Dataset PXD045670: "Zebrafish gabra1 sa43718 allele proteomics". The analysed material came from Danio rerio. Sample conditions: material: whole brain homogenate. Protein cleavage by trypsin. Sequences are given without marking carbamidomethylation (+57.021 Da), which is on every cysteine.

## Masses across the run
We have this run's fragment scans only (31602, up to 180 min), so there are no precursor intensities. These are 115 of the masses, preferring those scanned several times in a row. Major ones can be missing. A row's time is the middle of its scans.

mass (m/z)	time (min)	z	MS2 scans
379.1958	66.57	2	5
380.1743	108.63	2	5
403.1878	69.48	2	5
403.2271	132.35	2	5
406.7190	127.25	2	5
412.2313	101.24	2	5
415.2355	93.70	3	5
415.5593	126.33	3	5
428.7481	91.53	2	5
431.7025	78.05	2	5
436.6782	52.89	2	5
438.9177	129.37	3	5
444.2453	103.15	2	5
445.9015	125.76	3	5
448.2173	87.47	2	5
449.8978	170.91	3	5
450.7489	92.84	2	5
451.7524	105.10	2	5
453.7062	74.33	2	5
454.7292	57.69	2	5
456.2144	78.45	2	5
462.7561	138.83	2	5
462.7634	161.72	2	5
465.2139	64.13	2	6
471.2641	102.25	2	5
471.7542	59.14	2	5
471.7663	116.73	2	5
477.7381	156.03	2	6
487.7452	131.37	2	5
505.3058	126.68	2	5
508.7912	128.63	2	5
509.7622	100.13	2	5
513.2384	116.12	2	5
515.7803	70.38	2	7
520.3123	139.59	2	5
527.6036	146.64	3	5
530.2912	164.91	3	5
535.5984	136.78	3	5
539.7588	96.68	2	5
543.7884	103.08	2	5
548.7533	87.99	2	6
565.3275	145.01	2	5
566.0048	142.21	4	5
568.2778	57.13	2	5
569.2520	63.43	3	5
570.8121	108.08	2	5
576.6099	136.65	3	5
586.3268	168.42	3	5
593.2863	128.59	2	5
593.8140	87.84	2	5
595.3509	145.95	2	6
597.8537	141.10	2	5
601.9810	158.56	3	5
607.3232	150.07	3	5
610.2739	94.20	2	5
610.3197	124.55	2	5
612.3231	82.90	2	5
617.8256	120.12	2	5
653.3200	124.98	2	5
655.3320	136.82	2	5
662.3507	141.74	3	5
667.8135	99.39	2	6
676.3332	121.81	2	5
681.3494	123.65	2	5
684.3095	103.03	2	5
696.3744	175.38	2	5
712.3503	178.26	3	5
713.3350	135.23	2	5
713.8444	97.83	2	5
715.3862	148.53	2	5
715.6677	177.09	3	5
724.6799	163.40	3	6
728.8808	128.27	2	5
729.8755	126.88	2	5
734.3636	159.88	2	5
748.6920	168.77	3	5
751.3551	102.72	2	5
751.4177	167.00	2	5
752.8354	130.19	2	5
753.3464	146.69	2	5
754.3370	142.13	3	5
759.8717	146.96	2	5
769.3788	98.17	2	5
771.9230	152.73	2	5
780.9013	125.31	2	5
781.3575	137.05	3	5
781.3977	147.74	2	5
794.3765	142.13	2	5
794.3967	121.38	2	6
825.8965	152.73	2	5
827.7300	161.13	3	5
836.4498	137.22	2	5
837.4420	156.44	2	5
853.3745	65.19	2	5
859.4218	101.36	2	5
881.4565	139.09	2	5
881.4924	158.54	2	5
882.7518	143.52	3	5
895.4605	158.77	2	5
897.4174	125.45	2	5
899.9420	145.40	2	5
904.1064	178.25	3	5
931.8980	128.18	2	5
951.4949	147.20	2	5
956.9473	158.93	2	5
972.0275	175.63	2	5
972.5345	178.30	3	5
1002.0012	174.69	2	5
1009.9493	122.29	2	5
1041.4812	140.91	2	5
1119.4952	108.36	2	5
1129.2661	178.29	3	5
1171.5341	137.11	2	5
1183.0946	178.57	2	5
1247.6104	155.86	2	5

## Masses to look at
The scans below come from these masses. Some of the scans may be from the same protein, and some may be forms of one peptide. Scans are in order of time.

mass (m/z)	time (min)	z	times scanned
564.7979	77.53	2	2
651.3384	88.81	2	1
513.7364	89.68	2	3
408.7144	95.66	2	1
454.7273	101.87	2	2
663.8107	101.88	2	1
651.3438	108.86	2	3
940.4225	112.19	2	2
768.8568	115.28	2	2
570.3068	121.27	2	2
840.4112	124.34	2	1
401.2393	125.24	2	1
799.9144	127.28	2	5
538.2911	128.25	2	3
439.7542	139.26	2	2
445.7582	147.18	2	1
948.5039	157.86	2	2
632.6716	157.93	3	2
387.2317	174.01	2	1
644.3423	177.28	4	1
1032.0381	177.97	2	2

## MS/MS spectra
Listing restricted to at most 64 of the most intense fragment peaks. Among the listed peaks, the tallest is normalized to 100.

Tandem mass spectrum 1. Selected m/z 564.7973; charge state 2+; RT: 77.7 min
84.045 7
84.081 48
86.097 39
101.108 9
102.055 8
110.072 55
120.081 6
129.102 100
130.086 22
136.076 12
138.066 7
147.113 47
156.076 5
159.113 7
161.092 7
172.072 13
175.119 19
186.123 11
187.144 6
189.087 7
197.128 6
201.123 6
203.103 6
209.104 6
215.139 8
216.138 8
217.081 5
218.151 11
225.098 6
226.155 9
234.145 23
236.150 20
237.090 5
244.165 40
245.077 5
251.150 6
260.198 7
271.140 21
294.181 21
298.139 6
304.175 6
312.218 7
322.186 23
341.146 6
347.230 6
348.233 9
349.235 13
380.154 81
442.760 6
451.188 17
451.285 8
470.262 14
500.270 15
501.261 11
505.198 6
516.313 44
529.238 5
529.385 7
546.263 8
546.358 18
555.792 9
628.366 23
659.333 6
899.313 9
Proposed sequence: TSDNKLPEPK (fairly confident, 90%)
From: Protein PRRC2C (prrc2c, A0ACD6B7S9)
Matched peaks:
- imm. E-H2O, 84.045
- imm. K-NH3, 84.081
- imm. L/I, 86.097
- imm. K, 101.108
- imm. E, 102.055
- y1-H2O, 129.102
- y1-NH3, 130.086
- y1, 147.113
- a2, 161.092
- b2, 189.087
- y2-H2O, 226.155
- y2, 244.165
- y4, 470.262
- p-H2O++, 555.792
- b6, 659.333

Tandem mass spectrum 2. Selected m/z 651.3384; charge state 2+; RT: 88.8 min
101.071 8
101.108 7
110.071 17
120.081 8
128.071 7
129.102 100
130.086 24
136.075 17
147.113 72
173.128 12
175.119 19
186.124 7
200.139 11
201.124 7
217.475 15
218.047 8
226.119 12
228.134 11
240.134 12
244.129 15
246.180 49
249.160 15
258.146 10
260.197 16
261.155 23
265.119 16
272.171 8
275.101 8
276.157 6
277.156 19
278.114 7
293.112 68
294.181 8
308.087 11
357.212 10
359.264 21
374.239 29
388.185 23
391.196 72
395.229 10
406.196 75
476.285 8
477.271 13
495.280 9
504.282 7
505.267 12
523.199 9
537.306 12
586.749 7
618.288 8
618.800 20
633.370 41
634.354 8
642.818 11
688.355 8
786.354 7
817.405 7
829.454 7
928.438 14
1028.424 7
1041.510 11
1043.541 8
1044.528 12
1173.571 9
Proposed sequence: KENLEGDAALNK (confident, 99%)
From: Protein SGT1 homolog (sugt1, Q5U3E4)
Matched peaks:
- a1, 101.108
- y1-H2O, 129.102
- y1-NH3, 130.086
- y1, 147.113
- b2-H2O, 240.134
- y2-NH3, 244.129
- b2, 258.146
- y2, 261.155
- y3-NH3, 357.212
- y3, 374.239
- p-NH3++, 642.818
- y7, 688.355
- b7, 786.354
- y8, 817.405
- b9, 928.438
- b10, 1041.510
- y10, 1044.528
- y11, 1173.571

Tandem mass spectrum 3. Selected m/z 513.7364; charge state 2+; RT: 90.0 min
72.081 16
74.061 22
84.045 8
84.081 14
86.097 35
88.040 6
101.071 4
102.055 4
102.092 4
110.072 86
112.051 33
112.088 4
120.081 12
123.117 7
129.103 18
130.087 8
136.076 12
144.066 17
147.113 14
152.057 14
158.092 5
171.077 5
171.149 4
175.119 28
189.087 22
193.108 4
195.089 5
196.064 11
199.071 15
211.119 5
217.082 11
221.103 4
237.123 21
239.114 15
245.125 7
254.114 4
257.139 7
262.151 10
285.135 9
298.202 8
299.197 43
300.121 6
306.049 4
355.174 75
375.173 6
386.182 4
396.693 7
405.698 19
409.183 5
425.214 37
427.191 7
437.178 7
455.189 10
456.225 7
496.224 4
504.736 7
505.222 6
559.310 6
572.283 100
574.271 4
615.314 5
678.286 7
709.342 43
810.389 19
Proposed sequence: DTTHFYSR (confident, 99%)
From: Epiphycan (epyc, B0S5X0)
Matched peaks:
- imm. T, 74.061
- a1, 88.040
- imm. H, 110.072
- imm. R-NH3, 112.088
- imm. F, 120.081
- imm. Y, 136.076
- y1-NH3, 158.092
- y1, 175.119
- a2, 189.087
- b2-H2O, 199.071
- TH-CO internal, 211.119
- b2, 217.082
- TH-H2O internal, 221.103
- TH internal, 239.114
- y2-NH3, 245.125
- HF-CO internal, 257.139
- y2, 262.151
- HF internal, 285.135
- b3-H2O, 300.121
- y5++, 355.174
- THF internal, 386.182
- y6-H2O++, 396.693
- y6++, 405.698
- y3, 425.214
- a4, 427.191
- b4-H2O, 437.178
- b4, 455.189
- y7++, 456.225
- p-NH3++, 505.222
- y4, 572.283
- y5, 709.342
- y6, 810.389

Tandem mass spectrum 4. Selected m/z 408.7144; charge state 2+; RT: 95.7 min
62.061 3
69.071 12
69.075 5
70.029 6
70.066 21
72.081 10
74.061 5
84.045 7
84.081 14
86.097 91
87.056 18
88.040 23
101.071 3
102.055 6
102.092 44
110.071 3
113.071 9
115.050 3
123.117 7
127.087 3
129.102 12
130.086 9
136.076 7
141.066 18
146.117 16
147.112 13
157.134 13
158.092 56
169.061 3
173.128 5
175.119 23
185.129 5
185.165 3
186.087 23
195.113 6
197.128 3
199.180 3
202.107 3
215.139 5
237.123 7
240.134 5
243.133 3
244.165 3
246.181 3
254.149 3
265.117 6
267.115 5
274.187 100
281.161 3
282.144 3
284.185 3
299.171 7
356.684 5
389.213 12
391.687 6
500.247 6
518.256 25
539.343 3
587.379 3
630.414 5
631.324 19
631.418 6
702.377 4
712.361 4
Proposed sequence: NALEDVR (confident, 99%)
From: Epiphycan (epyc, B0S5X0)
Matched peaks:
- imm. V, 72.081
- imm. E-H2O, 84.045
- imm. L/I, 86.097
- a1, 87.056
- imm. D, 88.040
- imm. E, 102.055
- AL-CO internal, 157.134
- a2, 158.092
- b2-NH3, 169.061
- y1, 175.119
- AL internal, 185.129
- b2, 186.087
- LE-CO internal, 215.139
- LE internal, 243.133
- y2, 274.187
- b3-H2O, 281.161
- b3-NH3, 282.144
- b3, 299.171
- y3, 389.213
- y4-H2O, 500.247
- y4, 518.256
- y6, 702.377

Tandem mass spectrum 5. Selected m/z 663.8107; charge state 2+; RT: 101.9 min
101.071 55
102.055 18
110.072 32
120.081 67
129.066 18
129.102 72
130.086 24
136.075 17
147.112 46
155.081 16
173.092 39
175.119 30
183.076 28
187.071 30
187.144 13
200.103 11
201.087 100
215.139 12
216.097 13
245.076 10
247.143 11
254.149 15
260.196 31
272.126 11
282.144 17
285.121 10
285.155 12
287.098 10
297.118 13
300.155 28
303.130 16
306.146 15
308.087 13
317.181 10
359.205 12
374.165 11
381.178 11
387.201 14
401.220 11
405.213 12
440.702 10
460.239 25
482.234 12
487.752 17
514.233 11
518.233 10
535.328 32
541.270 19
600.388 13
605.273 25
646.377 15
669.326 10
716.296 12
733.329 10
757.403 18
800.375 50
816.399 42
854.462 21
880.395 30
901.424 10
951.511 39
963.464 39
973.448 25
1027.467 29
Proposed sequence: EAVFFQSHSM(+15.99)K (confident, 99%)
From: DNA-directed RNA polymerase subunit (polr2i, Q1LVK2)
Matched peaks:
- imm. Q, 101.071
- a1, 102.055
- imm. H, 110.072
- imm. F, 120.081
- y1-H2O, 129.102
- y1-NH3, 130.086
- y1, 147.112
- a2, 173.092
- b2-H2O, 183.076
- b2, 201.087
- b3-H2O, 282.144
- b3, 300.155
- y3-CH4SO, 317.181
- y3, 381.178
- y7++, 440.702
- y8-CH4SO++, 482.234
- y8++, 514.233
- y4, 518.233
- y5-CH4SO, 541.270
- y5, 605.273
- y6-CH4SO, 669.326
- y6-NH3, 716.296
- y6, 733.329
- y7-CH4SO, 816.399
- y7, 880.395
- y8-CH4SO, 963.464
- y8, 1027.467

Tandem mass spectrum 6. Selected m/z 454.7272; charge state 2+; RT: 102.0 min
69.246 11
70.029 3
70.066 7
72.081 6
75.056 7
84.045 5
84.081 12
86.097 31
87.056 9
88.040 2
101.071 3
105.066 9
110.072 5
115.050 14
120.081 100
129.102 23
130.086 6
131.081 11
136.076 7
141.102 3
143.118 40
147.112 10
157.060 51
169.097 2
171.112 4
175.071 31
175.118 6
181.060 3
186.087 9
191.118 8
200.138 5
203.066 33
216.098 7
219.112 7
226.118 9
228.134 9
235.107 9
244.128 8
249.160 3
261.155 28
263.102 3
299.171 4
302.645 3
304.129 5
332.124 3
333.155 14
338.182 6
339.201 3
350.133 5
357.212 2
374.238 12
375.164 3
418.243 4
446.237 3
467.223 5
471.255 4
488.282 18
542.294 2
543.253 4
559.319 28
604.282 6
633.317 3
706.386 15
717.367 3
Proposed sequence: SDFANLNK (confident, 99%)
From: Epiphycan (epyc, B0S5X0)
Matched peaks:
- imm. K-NH3, 84.081
- imm. L/I, 86.097
- imm. N, 87.056
- imm. D, 88.040
- imm. F, 120.081
- y1-H2O, 129.102
- y1-NH3, 130.086
- y1, 147.112
- a2, 175.071
- AN internal, 186.087
- FA-CO internal, 191.118
- NL-CO internal, 200.138
- b2, 203.066
- FA internal, 219.112
- NL internal, 228.134
- DF-CO internal, 235.107
- y2-NH3, 244.128
- y2, 261.155
- DF internal, 263.102
- ANL internal, 299.171
- b3-H2O, 332.124
- FAN internal, 333.155
- b3, 350.133
- y3-NH3, 357.212
- y3, 374.238
- FANL internal, 446.237
- y4-NH3, 471.255
- y4, 488.282
- y5-NH3, 542.294
- y5, 559.319
- y6, 706.386

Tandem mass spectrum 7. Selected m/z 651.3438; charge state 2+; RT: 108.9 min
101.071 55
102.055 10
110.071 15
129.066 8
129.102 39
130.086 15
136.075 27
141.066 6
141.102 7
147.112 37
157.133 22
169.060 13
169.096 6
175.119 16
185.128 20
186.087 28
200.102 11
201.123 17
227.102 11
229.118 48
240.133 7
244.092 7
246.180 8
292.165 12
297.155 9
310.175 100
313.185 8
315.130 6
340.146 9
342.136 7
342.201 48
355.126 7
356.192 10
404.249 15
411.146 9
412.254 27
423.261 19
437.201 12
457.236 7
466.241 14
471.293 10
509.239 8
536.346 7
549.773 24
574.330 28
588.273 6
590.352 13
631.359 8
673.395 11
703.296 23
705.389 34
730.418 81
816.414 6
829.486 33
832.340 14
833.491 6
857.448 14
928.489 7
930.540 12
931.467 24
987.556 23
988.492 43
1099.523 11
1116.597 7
Proposed sequence: ANEGTVGVSAAAVR (confident, 99%)
From: Alkaline phosphatase (alpl, F1Q5B5)
Matched peaks:
- imm. E, 102.055
- b2-NH3, 169.060
- y1, 175.119
- b2, 186.087
- AAAV internal, 313.185
- b3, 315.130
- b4-NH3, 355.126
- y6, 574.330
- y7, 673.395
- y8, 730.418
- y9, 829.486
- y10, 930.540
- y11, 987.556
- y12, 1116.597

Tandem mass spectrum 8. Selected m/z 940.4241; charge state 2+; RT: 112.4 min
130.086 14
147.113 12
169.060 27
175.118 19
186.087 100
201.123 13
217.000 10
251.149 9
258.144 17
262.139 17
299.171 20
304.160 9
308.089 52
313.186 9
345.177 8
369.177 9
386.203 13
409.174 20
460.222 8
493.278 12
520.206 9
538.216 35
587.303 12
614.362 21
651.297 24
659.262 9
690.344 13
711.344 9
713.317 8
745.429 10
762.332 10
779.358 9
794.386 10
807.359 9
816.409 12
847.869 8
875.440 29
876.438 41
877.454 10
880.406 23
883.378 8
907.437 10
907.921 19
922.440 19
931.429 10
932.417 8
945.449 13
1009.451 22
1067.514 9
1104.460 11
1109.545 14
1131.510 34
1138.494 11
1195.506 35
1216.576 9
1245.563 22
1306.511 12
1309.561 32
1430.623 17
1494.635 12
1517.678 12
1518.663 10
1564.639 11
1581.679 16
Proposed sequence: GQLSGQNGEETQLEM(+15.99)DK (confident, 99%)
From: Alkaline phosphatase (alpl, F1Q5B5)
Matched peaks:
- y1-NH3, 130.086
- y1, 147.113
- b2-NH3, 169.060
- b2, 186.087
- LS internal, 201.123
- LSG internal, 258.144
- y2, 262.139
- b3, 299.171
- y3-CH4SO, 345.177
- b4-NH3, 369.177
- b4, 386.203
- y3, 409.174
- y4-H2O, 520.206
- y4, 538.216
- y5-CH4SO, 587.303
- y5, 651.297
- y6-NH3, 762.332
- y6, 779.358
- y7-CH4SO, 816.409
- y7, 880.406
- y8-CH4SO, 945.449
- y8, 1009.451
- y10-CH4SO, 1131.510
- y9, 1138.494
- y10, 1195.506
- y11-CH4SO, 1245.563
- y11, 1309.561
- y13, 1494.635
- y14-CH4SO, 1517.678
- y14-NH3, 1564.639
- y14, 1581.679

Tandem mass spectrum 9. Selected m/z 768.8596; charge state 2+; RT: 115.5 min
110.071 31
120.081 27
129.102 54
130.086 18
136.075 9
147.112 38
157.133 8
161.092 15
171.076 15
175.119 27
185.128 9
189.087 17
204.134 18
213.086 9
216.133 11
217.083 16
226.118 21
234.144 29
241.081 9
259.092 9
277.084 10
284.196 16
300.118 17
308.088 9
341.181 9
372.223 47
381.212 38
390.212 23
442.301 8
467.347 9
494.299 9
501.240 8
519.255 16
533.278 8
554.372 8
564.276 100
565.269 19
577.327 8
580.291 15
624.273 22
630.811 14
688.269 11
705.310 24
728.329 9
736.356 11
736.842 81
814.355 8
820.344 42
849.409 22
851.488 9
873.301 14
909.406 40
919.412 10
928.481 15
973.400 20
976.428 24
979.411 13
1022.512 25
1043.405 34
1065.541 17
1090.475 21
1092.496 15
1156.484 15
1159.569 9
Proposed sequence: M(+15.99)ETHGGEDVAIFSK (fairly confident, 90%)
From: Alkaline phosphatase (alpl, F1Q5B5)
Matched peaks:
- imm. H, 110.071
- imm. F, 120.081
- y1-H2O, 129.102
- y1-NH3, 130.086
- y1, 147.112
- b2-CH4SO, 213.086
- y2-H2O, 216.133
- y2, 234.144
- b2, 277.084
- VAI internal, 284.196
- y3, 381.212
- y4, 494.299
- y11++, 580.291
- y12++, 630.811
- b8, 873.301
- b10-CH4SO, 979.411
- y10, 1022.512
- b10, 1043.405
- b11-CH4SO, 1092.496
- b11, 1156.484
- y11, 1159.569

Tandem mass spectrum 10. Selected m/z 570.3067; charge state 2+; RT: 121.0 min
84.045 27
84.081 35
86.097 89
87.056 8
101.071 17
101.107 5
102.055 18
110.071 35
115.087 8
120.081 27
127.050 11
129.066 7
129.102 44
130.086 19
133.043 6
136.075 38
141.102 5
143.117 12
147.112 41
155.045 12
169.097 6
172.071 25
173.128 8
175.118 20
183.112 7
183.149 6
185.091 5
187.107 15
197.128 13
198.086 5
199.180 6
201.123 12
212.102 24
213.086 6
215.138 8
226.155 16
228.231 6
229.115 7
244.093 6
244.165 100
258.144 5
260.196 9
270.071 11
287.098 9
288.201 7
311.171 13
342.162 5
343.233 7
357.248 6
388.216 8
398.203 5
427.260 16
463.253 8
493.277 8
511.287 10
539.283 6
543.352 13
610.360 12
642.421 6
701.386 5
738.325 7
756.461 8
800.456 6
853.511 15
Proposed sequence: GNDPNVSIVPK (leaning, 65%); else GNDPNVSLVPK (doubtful, 30%)
The sequence fits with Ile and with Leu.
From: Protein PRRC2C (prrc2c, A0ACD6B7S9)
Matched peaks, assuming the first:
- imm. K-NH3, 84.081
- imm. L/I, 86.097
- imm. N, 87.056
- imm. K, 101.107
- y1-H2O, 129.102
- y1-NH3, 130.086
- y1, 147.112
- b2-NH3, 155.045
- b2, 172.071
- y2-H2O, 226.155
- y2, 244.165
- b3-NH3, 270.071
- b3, 287.098
- PNV internal, 311.171
- y3, 343.233
- PNVS internal, 398.203
- y8++, 427.260
- PNVSI internal, 511.287
- y5, 543.352
- y6, 642.421
- y7, 756.461
- y8, 853.511

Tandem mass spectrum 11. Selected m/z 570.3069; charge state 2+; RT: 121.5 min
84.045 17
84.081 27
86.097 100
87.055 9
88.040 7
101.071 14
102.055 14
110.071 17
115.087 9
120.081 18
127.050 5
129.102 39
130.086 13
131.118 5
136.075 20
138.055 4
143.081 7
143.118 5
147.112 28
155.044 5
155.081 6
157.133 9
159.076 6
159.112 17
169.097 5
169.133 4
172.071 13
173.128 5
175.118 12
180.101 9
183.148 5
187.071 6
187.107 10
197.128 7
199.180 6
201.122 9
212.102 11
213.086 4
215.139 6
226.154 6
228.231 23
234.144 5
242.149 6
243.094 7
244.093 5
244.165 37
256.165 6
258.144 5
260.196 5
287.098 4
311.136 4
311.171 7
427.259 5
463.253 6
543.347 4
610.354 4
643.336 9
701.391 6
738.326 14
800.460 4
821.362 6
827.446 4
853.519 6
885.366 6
Proposed sequence: GNDPNVSIVPK (leaning, 65%); else GNDPNVSLVPK (doubtful, 30%)
The sequence fits with Ile and with Leu.
From: Protein PRRC2C (prrc2c, A0ACD6B7S9)
Matched peaks, assuming the first:
- imm. K-NH3, 84.081
- imm. L/I, 86.097
- imm. N, 87.055
- imm. D, 88.040
- y1-H2O, 129.102
- y1-NH3, 130.086
- y1, 147.112
- b2-NH3, 155.044
- b2, 172.071
- y2-H2O, 226.154
- y2, 244.165
- b3, 287.098
- PNV internal, 311.171
- y8++, 427.259
- y5, 543.347
- PNVSIV internal, 610.354
- y8, 853.519

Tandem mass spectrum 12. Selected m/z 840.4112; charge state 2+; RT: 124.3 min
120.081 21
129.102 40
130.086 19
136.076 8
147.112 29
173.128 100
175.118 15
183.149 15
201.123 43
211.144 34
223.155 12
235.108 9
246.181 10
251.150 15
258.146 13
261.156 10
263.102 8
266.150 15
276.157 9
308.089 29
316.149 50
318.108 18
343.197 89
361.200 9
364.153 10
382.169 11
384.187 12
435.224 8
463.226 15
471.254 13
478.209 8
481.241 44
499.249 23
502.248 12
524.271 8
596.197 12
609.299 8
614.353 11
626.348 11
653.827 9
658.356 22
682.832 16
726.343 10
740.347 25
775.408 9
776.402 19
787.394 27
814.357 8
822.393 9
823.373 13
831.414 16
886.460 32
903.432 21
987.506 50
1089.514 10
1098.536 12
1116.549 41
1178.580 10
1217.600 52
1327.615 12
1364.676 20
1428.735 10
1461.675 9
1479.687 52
Proposed sequence: TVDFTETVERPEEK (confident, 99%)
From: Protein PRRC2C (prrc2c, A0ACD6B7S9)
Matched peaks:
- imm. F, 120.081
- y1-H2O, 129.102
- y1-NH3, 130.086
- y1, 147.112
- a2, 173.128
- b2, 201.123
- DF-CO internal, 235.108
- y2-H2O, 258.146
- DF internal, 263.102
- y2, 276.157
- b3, 316.149
- y7-NH3++, 435.224
- b4, 463.226
- y4, 502.248
- y10++, 609.299
- y5, 658.356
- y11++, 682.832
- y12++, 740.347
- y6, 787.394
- p-H2O++, 831.414
- y7, 886.460
- y8, 987.506
- y9-H2O, 1098.536
- y9, 1116.549
- b10, 1178.580
- y10, 1217.600
- y11, 1364.676
- y12-H2O, 1461.675
- y12, 1479.687

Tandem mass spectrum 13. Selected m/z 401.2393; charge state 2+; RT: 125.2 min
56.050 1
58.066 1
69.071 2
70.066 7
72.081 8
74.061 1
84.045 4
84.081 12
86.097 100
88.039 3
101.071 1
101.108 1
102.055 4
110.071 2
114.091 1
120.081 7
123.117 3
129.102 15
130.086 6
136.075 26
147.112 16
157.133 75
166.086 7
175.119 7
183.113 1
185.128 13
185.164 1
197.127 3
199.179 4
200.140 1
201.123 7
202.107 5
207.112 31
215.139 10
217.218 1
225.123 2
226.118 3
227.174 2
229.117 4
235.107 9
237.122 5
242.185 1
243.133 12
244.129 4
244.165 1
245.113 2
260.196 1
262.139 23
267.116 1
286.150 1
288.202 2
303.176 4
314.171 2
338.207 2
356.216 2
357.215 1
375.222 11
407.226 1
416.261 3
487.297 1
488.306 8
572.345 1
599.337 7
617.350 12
Proposed sequence: AIELLDK (leaning, 80%)
From: Protein lin-7 homolog (lin7c, Q66IB0), if the peptide is right
Matched peaks:
- imm. E-H2O, 84.045
- imm. K-NH3, 84.081
- imm. L/I, 86.097
- imm. D, 88.039
- imm. K, 101.108
- imm. E, 102.055
- y1-H2O, 129.102
- y1-NH3, 130.086
- y1, 147.112
- a2, 157.133
- b2, 185.128
- LL-CO internal, 199.179
- LD-CO internal, 201.123
- IE-CO internal, 215.139
- IE-H2O internal, 225.123
- LL internal, 227.174
- LD internal, 229.117
- IE internal, 243.133
- y2-H2O, 244.129
- y2-NH3, 245.113
- y2, 262.139
- b3, 314.171
- IEL-H2O internal, 338.207
- IEL internal, 356.216
- y3-H2O, 357.215
- y3, 375.222
- y4, 488.306
- y5-H2O, 599.337
- y5, 617.350

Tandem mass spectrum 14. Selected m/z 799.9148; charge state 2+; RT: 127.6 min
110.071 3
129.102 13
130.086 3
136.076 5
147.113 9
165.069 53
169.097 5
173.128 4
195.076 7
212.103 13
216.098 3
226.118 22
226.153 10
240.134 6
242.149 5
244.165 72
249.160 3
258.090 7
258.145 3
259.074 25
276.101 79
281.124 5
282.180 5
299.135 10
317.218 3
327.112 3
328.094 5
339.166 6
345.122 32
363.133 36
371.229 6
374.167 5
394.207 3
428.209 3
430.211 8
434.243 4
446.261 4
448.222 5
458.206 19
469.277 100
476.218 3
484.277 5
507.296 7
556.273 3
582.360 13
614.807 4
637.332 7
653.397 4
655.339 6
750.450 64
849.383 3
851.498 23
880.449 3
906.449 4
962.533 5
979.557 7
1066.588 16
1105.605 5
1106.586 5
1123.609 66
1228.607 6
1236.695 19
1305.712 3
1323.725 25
Proposed sequence: M(+15.99)QSSEELFSRKLK (tentative, 60%)
From: Signal-induced proliferation-associated 1-like protein 2 isoform X1 (LOC100331556, A0AC58H362), if the peptide is right
Matched peaks:
- y1-H2O, 129.102
- y1-NH3, 130.086
- y1, 147.113
- b2-CH4SO, 212.103
- b2-H2O, 258.090
- b2-NH3, 259.074
- b2, 276.101
- b3-CH4SO, 299.135
- b3-H2O, 345.122
- b3, 363.133
- y10, 1236.695
- y11-H2O, 1305.712
- y11, 1323.725

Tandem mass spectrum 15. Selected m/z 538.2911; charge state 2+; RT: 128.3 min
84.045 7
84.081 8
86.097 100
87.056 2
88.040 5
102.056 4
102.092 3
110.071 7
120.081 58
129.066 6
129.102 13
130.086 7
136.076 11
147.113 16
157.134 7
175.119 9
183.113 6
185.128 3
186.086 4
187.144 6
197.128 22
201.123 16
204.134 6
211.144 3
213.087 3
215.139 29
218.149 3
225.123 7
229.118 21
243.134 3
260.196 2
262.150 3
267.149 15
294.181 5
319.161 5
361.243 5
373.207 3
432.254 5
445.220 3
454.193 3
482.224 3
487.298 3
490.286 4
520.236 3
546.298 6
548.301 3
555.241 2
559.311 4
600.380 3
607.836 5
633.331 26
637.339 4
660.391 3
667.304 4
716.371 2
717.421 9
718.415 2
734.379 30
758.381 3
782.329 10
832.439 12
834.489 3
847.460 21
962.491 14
Proposed sequence: IDLTSNGISR (confident, 99%)
From: Epiphycan (epyc, B0S5X0)
Matched peaks:
- imm. L/I, 86.097
- imm. N, 87.056
- imm. D, 88.040
- y1, 175.119
- LT-CO internal, 187.144
- LT-H2O internal, 197.128
- a2, 201.123
- LT internal, 215.139
- b2, 229.118
- y2, 262.150
- y4, 432.254
- y5, 546.298
- y6, 633.331
- y7-H2O, 716.371
- y7, 734.379
- y8, 847.460
- y9, 962.491
Likely also present: FFDANYDGK [z=2] - y1 147.113, y2 204.134, y3 319.161, y4 482.224, y6 667.304, y7 782.329

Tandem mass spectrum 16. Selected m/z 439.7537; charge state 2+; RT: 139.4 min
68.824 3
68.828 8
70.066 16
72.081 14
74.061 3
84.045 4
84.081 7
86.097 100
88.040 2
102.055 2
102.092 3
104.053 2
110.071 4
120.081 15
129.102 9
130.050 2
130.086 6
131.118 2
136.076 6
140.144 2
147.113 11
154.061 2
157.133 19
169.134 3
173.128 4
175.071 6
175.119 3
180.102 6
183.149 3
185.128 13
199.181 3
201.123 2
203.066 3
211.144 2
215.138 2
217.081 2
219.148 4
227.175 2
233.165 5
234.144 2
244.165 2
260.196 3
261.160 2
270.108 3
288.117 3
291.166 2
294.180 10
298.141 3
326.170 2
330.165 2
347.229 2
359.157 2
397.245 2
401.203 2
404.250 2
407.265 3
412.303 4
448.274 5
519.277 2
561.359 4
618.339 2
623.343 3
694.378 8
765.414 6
Proposed sequence: LAASELFK (confident, 99%)
From: Unconventional myosin-Ib (myo1b, A0A8M1RIU5)
Matched peaks:
- imm. E-H2O, 84.045
- imm. K-NH3, 84.081
- imm. L/I, 86.097
- imm. E, 102.055
- imm. F, 120.081
- y1-H2O, 129.102
- y1-NH3, 130.086
- y1, 147.113
- a2, 157.133
- b2, 185.128
- SE internal, 217.081
- LF-CO internal, 233.165
- LF internal, 261.160
- ASE-H2O internal, 270.108
- ASE internal, 288.117
- y2, 294.180
- SEL internal, 330.165
- AASE internal, 359.157
- ASEL internal, 401.203
- y3, 407.265
- y4-NH3, 519.277
- y5, 623.343
- y6, 694.378
- y7, 765.414

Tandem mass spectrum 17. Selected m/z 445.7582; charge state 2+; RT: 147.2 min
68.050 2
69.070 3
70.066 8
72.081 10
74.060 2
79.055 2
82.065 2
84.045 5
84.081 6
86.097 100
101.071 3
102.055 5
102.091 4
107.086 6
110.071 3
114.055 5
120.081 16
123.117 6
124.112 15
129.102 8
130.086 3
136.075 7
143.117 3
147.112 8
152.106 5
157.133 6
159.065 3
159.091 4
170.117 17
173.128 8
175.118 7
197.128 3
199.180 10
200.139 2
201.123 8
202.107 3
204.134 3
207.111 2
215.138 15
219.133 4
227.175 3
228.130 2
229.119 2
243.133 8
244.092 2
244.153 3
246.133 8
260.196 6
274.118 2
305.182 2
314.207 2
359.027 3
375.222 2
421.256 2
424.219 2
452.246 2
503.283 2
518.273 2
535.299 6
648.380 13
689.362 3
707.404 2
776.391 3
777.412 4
Proposed sequence: LEINFVR (confident, 98%)
From: Vesicle transport protein USE1 (use1, Q7ZTY7)
Matched peaks:
- imm. V, 72.081
- imm. E-H2O, 84.045
- imm. L/I, 86.097
- imm. E, 102.055
- imm. F, 120.081
- y1, 175.118
- a2, 215.138
- b2, 243.133
- y3, 421.256
- b4-H2O, 452.246
- y4-NH3, 518.273
- y4, 535.299
- y5, 648.380
- y6, 777.412

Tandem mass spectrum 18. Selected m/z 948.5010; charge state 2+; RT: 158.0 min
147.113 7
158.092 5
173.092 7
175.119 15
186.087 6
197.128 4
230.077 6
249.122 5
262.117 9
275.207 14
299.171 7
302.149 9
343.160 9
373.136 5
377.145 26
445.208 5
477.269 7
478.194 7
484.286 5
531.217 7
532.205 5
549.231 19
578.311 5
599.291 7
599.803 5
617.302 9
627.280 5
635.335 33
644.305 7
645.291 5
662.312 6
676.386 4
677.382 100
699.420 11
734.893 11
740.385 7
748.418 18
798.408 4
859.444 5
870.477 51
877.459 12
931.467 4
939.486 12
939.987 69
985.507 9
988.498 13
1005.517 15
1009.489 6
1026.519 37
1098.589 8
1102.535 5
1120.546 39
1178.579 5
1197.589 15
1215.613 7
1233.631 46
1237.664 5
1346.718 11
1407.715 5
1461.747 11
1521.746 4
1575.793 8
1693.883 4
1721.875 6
Compared with scan 4, this peptide measures about 1079.57 Da heavier. Recurring here: that scan's b2, b3 and y1.
Proposed sequence: NALEDVRLDGNPINLSR (confident, 99%)
From: Epiphycan (epyc, B0S5X0)
Matched peaks:
- a2, 158.092
- y1, 175.119
- b2, 186.087
- b3, 299.171
- DVRL internal, 484.286
- b11++, 599.291
- y12++, 677.382
- y6, 699.420
- y13++, 734.893
- b7, 798.408
- y8, 870.477
- p-H2O++, 939.486
- p-NH3++, 939.987
- y9, 985.507
- b9-NH3, 1009.489
- b9, 1026.519
- y10, 1098.589
- b11, 1197.589
- y11-NH3, 1237.664
- b13, 1407.715
- b14, 1521.746
- y15-NH3, 1693.883
- b16, 1721.875
Likely also present: ATFNDILDQEIGTSDKK [z=2] - y1 147.113, b2 173.092, y2 275.207, y4 477.269, b5 549.231, y5 578.311, y6 635.335, b6 662.312, y7 748.418, y8 877.459, y9 1005.517, y10 1120.546, y11 1233.631, y12 1346.718, y13 1461.747, y14 1575.793

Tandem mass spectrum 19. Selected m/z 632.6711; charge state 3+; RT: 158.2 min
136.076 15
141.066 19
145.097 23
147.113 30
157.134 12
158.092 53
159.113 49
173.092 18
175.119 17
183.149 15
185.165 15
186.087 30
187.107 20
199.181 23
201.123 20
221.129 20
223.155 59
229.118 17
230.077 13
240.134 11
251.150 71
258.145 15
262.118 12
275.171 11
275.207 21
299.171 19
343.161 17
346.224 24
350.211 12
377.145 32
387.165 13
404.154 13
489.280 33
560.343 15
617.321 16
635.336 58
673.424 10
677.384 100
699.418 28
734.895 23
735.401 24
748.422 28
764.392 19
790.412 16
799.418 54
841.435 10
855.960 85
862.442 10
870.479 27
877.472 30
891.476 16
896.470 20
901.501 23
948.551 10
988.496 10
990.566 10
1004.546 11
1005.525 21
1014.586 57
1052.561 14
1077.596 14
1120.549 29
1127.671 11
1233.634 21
Same neutral mass as scan 18, at another charge and at about the same time. Shared peaks include scan 18's b2, b3, y1, y6, y8, y12++ and y13++.
Proposed sequence: NALEDVRLDGNPINLSR (confident, 99%)
From: Epiphycan (epyc, B0S5X0)
Matched peaks:
- a2, 158.092
- y1, 175.119
- b2, 186.087
- b3, 299.171
- y6++, 350.211
- y4, 489.280
- y12++, 677.384
- y6, 699.418
- y13++, 734.895
- y13++ isotope, 735.401
- y14-H2O++, 790.412
- y14++, 799.418
- y15++, 855.960
- y8, 870.479
- y16++, 891.476
Likely also present: ATFNDILDQEIGTSDKK [z=3] - y1 147.113, b2 173.092, y2 275.207, y6 635.336, y7 748.422, y9 1005.525, y10 1120.549, y11 1233.634

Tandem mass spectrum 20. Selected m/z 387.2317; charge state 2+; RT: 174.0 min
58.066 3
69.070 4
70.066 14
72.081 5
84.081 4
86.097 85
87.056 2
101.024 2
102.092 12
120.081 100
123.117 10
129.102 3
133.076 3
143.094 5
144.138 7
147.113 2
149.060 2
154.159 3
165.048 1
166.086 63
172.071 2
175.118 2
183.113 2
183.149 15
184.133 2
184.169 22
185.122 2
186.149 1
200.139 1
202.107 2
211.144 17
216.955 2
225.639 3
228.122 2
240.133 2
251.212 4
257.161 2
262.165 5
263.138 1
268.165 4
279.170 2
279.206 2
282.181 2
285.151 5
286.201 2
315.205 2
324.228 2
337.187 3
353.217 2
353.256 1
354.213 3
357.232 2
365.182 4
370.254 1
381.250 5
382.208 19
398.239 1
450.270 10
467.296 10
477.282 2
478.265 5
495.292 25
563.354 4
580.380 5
Proposed sequence: IPIGNLF (fairly confident, 95%)
From: Epiphycan (epyc, B0S5X0)
Matched peaks:
- imm. P, 70.066
- imm. L/I, 86.097
- imm. N, 87.056
- imm. F, 120.081
- y1, 166.086
- GN internal, 172.071
- a2, 183.149
- b2, 211.144
- PIG internal, 268.165
- y2, 279.170
- b3, 324.228
- a4, 353.256
- b4, 381.250
- PIGN internal, 382.208
- IGNL internal, 398.239
- a5, 467.296
- b5-H2O, 477.282
- b5-NH3, 478.265
- b5, 495.292

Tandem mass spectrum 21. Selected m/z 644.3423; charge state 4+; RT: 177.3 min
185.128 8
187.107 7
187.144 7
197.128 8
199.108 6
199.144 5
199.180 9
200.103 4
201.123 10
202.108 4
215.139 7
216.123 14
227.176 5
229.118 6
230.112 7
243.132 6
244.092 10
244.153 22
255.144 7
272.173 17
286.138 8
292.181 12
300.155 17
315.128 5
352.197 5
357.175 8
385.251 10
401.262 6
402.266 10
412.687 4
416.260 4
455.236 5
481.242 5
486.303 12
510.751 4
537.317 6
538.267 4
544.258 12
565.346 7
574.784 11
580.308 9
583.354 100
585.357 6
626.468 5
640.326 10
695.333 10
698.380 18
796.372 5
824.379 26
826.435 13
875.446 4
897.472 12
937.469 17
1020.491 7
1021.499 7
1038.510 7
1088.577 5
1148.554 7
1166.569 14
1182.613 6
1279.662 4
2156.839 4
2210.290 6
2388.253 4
Proposed sequence: ITHEVDELTQIIADVAQDPTLPR (confident, 99%)
From: DNA-directed RNA polymerase subunit (polr2i, Q1LVK2)
Matched peaks:
- IA internal, 185.128
- a2, 187.144
- b2-H2O, 197.128
- PT internal, 199.108
- II-CO internal, 199.180
- AQ internal, 200.103
- EV-CO internal, 201.123
- b2, 215.139
- II internal, 227.176
- EV internal, 229.118
- TQ internal, 230.112
- EL internal, 243.132
- QD internal, 244.092
- y2-NH3, 255.144
- y2, 272.173
- ADV internal, 286.138
- y5++, 292.181
- IAD internal, 300.155
- AQD internal, 315.128
- b3, 352.197
- ADVA internal, 357.175
- y3, 385.251
- b7++, 412.687
- b4, 481.242
- y4, 486.303
- b9-H2O++, 510.751
- y5-H2O, 565.346
- b10-H2O++, 574.784
- b5, 580.308
- y5, 583.354
- b11++, 640.326
- b6, 695.333
- y6, 698.380
- b7, 824.379
- y7, 826.435
- y8, 897.472
- b8, 937.469
- b9-H2O, 1020.491
- b9-H2O isotope, 1021.499
- b9, 1038.510
- b10-H2O, 1148.554
- b10, 1166.569
- y11, 1182.613
- b11, 1279.662

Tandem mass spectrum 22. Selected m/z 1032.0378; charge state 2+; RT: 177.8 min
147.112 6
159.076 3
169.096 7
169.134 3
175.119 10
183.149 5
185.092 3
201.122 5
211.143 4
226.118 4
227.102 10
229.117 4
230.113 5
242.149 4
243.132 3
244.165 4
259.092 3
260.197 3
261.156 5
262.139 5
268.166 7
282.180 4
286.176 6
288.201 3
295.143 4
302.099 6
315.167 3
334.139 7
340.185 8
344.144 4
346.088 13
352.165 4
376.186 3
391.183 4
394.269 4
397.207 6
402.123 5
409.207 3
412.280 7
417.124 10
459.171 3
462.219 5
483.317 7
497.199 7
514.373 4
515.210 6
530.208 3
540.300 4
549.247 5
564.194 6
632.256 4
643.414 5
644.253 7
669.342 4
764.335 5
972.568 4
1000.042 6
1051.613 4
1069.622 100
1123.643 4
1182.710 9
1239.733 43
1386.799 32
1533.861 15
Proposed sequence: IDDDAFFGLPSLEELILR (confident, 99%)
From: Epiphycan (epyc, B0S5X0)
Matched peaks:
- y1, 175.119
- LP-CO internal, 183.149
- PS internal, 185.092
- a2, 201.122
- LP internal, 211.143
- b2, 229.117
- LE internal, 243.132
- EE internal, 259.092
- GLP internal, 268.166
- y2, 288.201
- FF internal, 295.143
- DDA internal, 302.099
- DAF internal, 334.139
- b3, 344.144
- DDD internal, 346.088
- FFG internal, 352.165
- DDDA internal, 417.124
- b4, 459.171
- y4, 514.373
- b5, 530.208
- y5, 643.414
- PSLEEL internal, 669.342
- y8, 972.568
- y9-H2O, 1051.613
- y9, 1069.622
- y10, 1182.710
- y11, 1239.733
- y12, 1386.799
- y13, 1533.861

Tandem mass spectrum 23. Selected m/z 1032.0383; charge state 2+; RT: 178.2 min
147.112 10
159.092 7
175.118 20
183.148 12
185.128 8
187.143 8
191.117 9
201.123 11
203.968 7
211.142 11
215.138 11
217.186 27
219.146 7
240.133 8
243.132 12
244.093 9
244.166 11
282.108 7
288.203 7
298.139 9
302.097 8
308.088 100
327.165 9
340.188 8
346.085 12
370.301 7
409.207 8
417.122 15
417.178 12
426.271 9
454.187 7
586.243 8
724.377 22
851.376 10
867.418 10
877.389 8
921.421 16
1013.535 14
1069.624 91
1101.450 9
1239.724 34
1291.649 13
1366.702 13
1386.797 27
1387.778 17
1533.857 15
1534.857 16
Same precursor as scan 22 and at about the same time. Recurring here: scan 22's y1, y2, y9, y11, y12 and y13.
Proposed sequence: IDDDAFFGLPSLEELILR (fairly confident, 90%)
From: Epiphycan (epyc, B0S5X0)
Matched peaks:
- y1, 175.118
- a2, 201.123
- y2, 288.203
- DDA internal, 302.097
- DDD internal, 346.085
- DDDA internal, 417.122
- y9, 1069.624
- y11, 1239.724
- y12, 1386.797
- y13, 1533.857
- y13 isotope, 1534.857

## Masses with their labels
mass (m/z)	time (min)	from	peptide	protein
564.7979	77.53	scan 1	TSDNKLPEPK	prrc2c
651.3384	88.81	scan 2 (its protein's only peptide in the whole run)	KENLEGDAALNK	sugt1 (rests on one peptide)
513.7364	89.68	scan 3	DTTHFYSR	epyc
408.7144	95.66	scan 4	NALEDVR	epyc
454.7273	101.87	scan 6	SDFANLNK	epyc
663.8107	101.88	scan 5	EAVFFQSHSM(+15.99)K	polr2i
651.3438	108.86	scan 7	ANEGTVGVSAAAVR	alpl
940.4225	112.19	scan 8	GQLSGQNGEETQLEM(+15.99)DK	alpl
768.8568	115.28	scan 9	M(+15.99)ETHGGEDVAIFSK	alpl
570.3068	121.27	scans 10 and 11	GNDPNVSIVPK (I or L uncertain)	prrc2c
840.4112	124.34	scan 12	TVDFTETVERPEEK	prrc2c
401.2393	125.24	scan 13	AIELLDK (uncertain)	lin7c, if the peptide is right
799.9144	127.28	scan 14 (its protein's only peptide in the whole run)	M(+15.99)QSSEELFSRKLK (uncertain)	Signal-induced proliferation-associated 1-like protein 2 isoform X1 (A0AC58H362), if the peptide is right (rests on one peptide)
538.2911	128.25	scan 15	IDLTSNGISR	epyc
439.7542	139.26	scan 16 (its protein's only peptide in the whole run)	LAASELFK	myo1b (rests on one peptide)
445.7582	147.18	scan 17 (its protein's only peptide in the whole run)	LEINFVR	use1 (rests on one peptide)
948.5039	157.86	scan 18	NALEDVRLDGNPINLSR	epyc
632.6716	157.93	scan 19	NALEDVRLDGNPINLSR	epyc
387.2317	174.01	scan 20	IPIGNLF	epyc
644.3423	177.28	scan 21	ITHEVDELTQIIADVAQDPTLPR	polr2i
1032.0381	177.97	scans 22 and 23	IDDDAFFGLPSLEELILR	epyc

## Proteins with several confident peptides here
- Scans 1, 10, 11 and 12: 3 peptides of Protein PRRC2C (prrc2c, A0ACD6B7S9). These scans cover residues 72-82, 963-976 and 1984-1993 of its 2815 residues.
- Scans 3, 4, 6, 15, 18, 19, 20, 22 and 23: 7 peptides of Epiphycan (epyc, B0S5X0). These scans cover residues 534-541, 551-558, 562-589, 679-695 and 706-712 of its 712 residues.
- Scans 5 and 21: 2 peptides of DNA-directed RNA polymerase subunit (polr2i, Q1LVK2). These scans cover residues 59-81 and 94-104 of its 126 residues.
- Scans 7, 8 and 9: 3 peptides of Alkaline phosphatase (alpl, F1Q5B5). These scans cover residues 112-128, 160-173 and 487-500 of its 561 residues.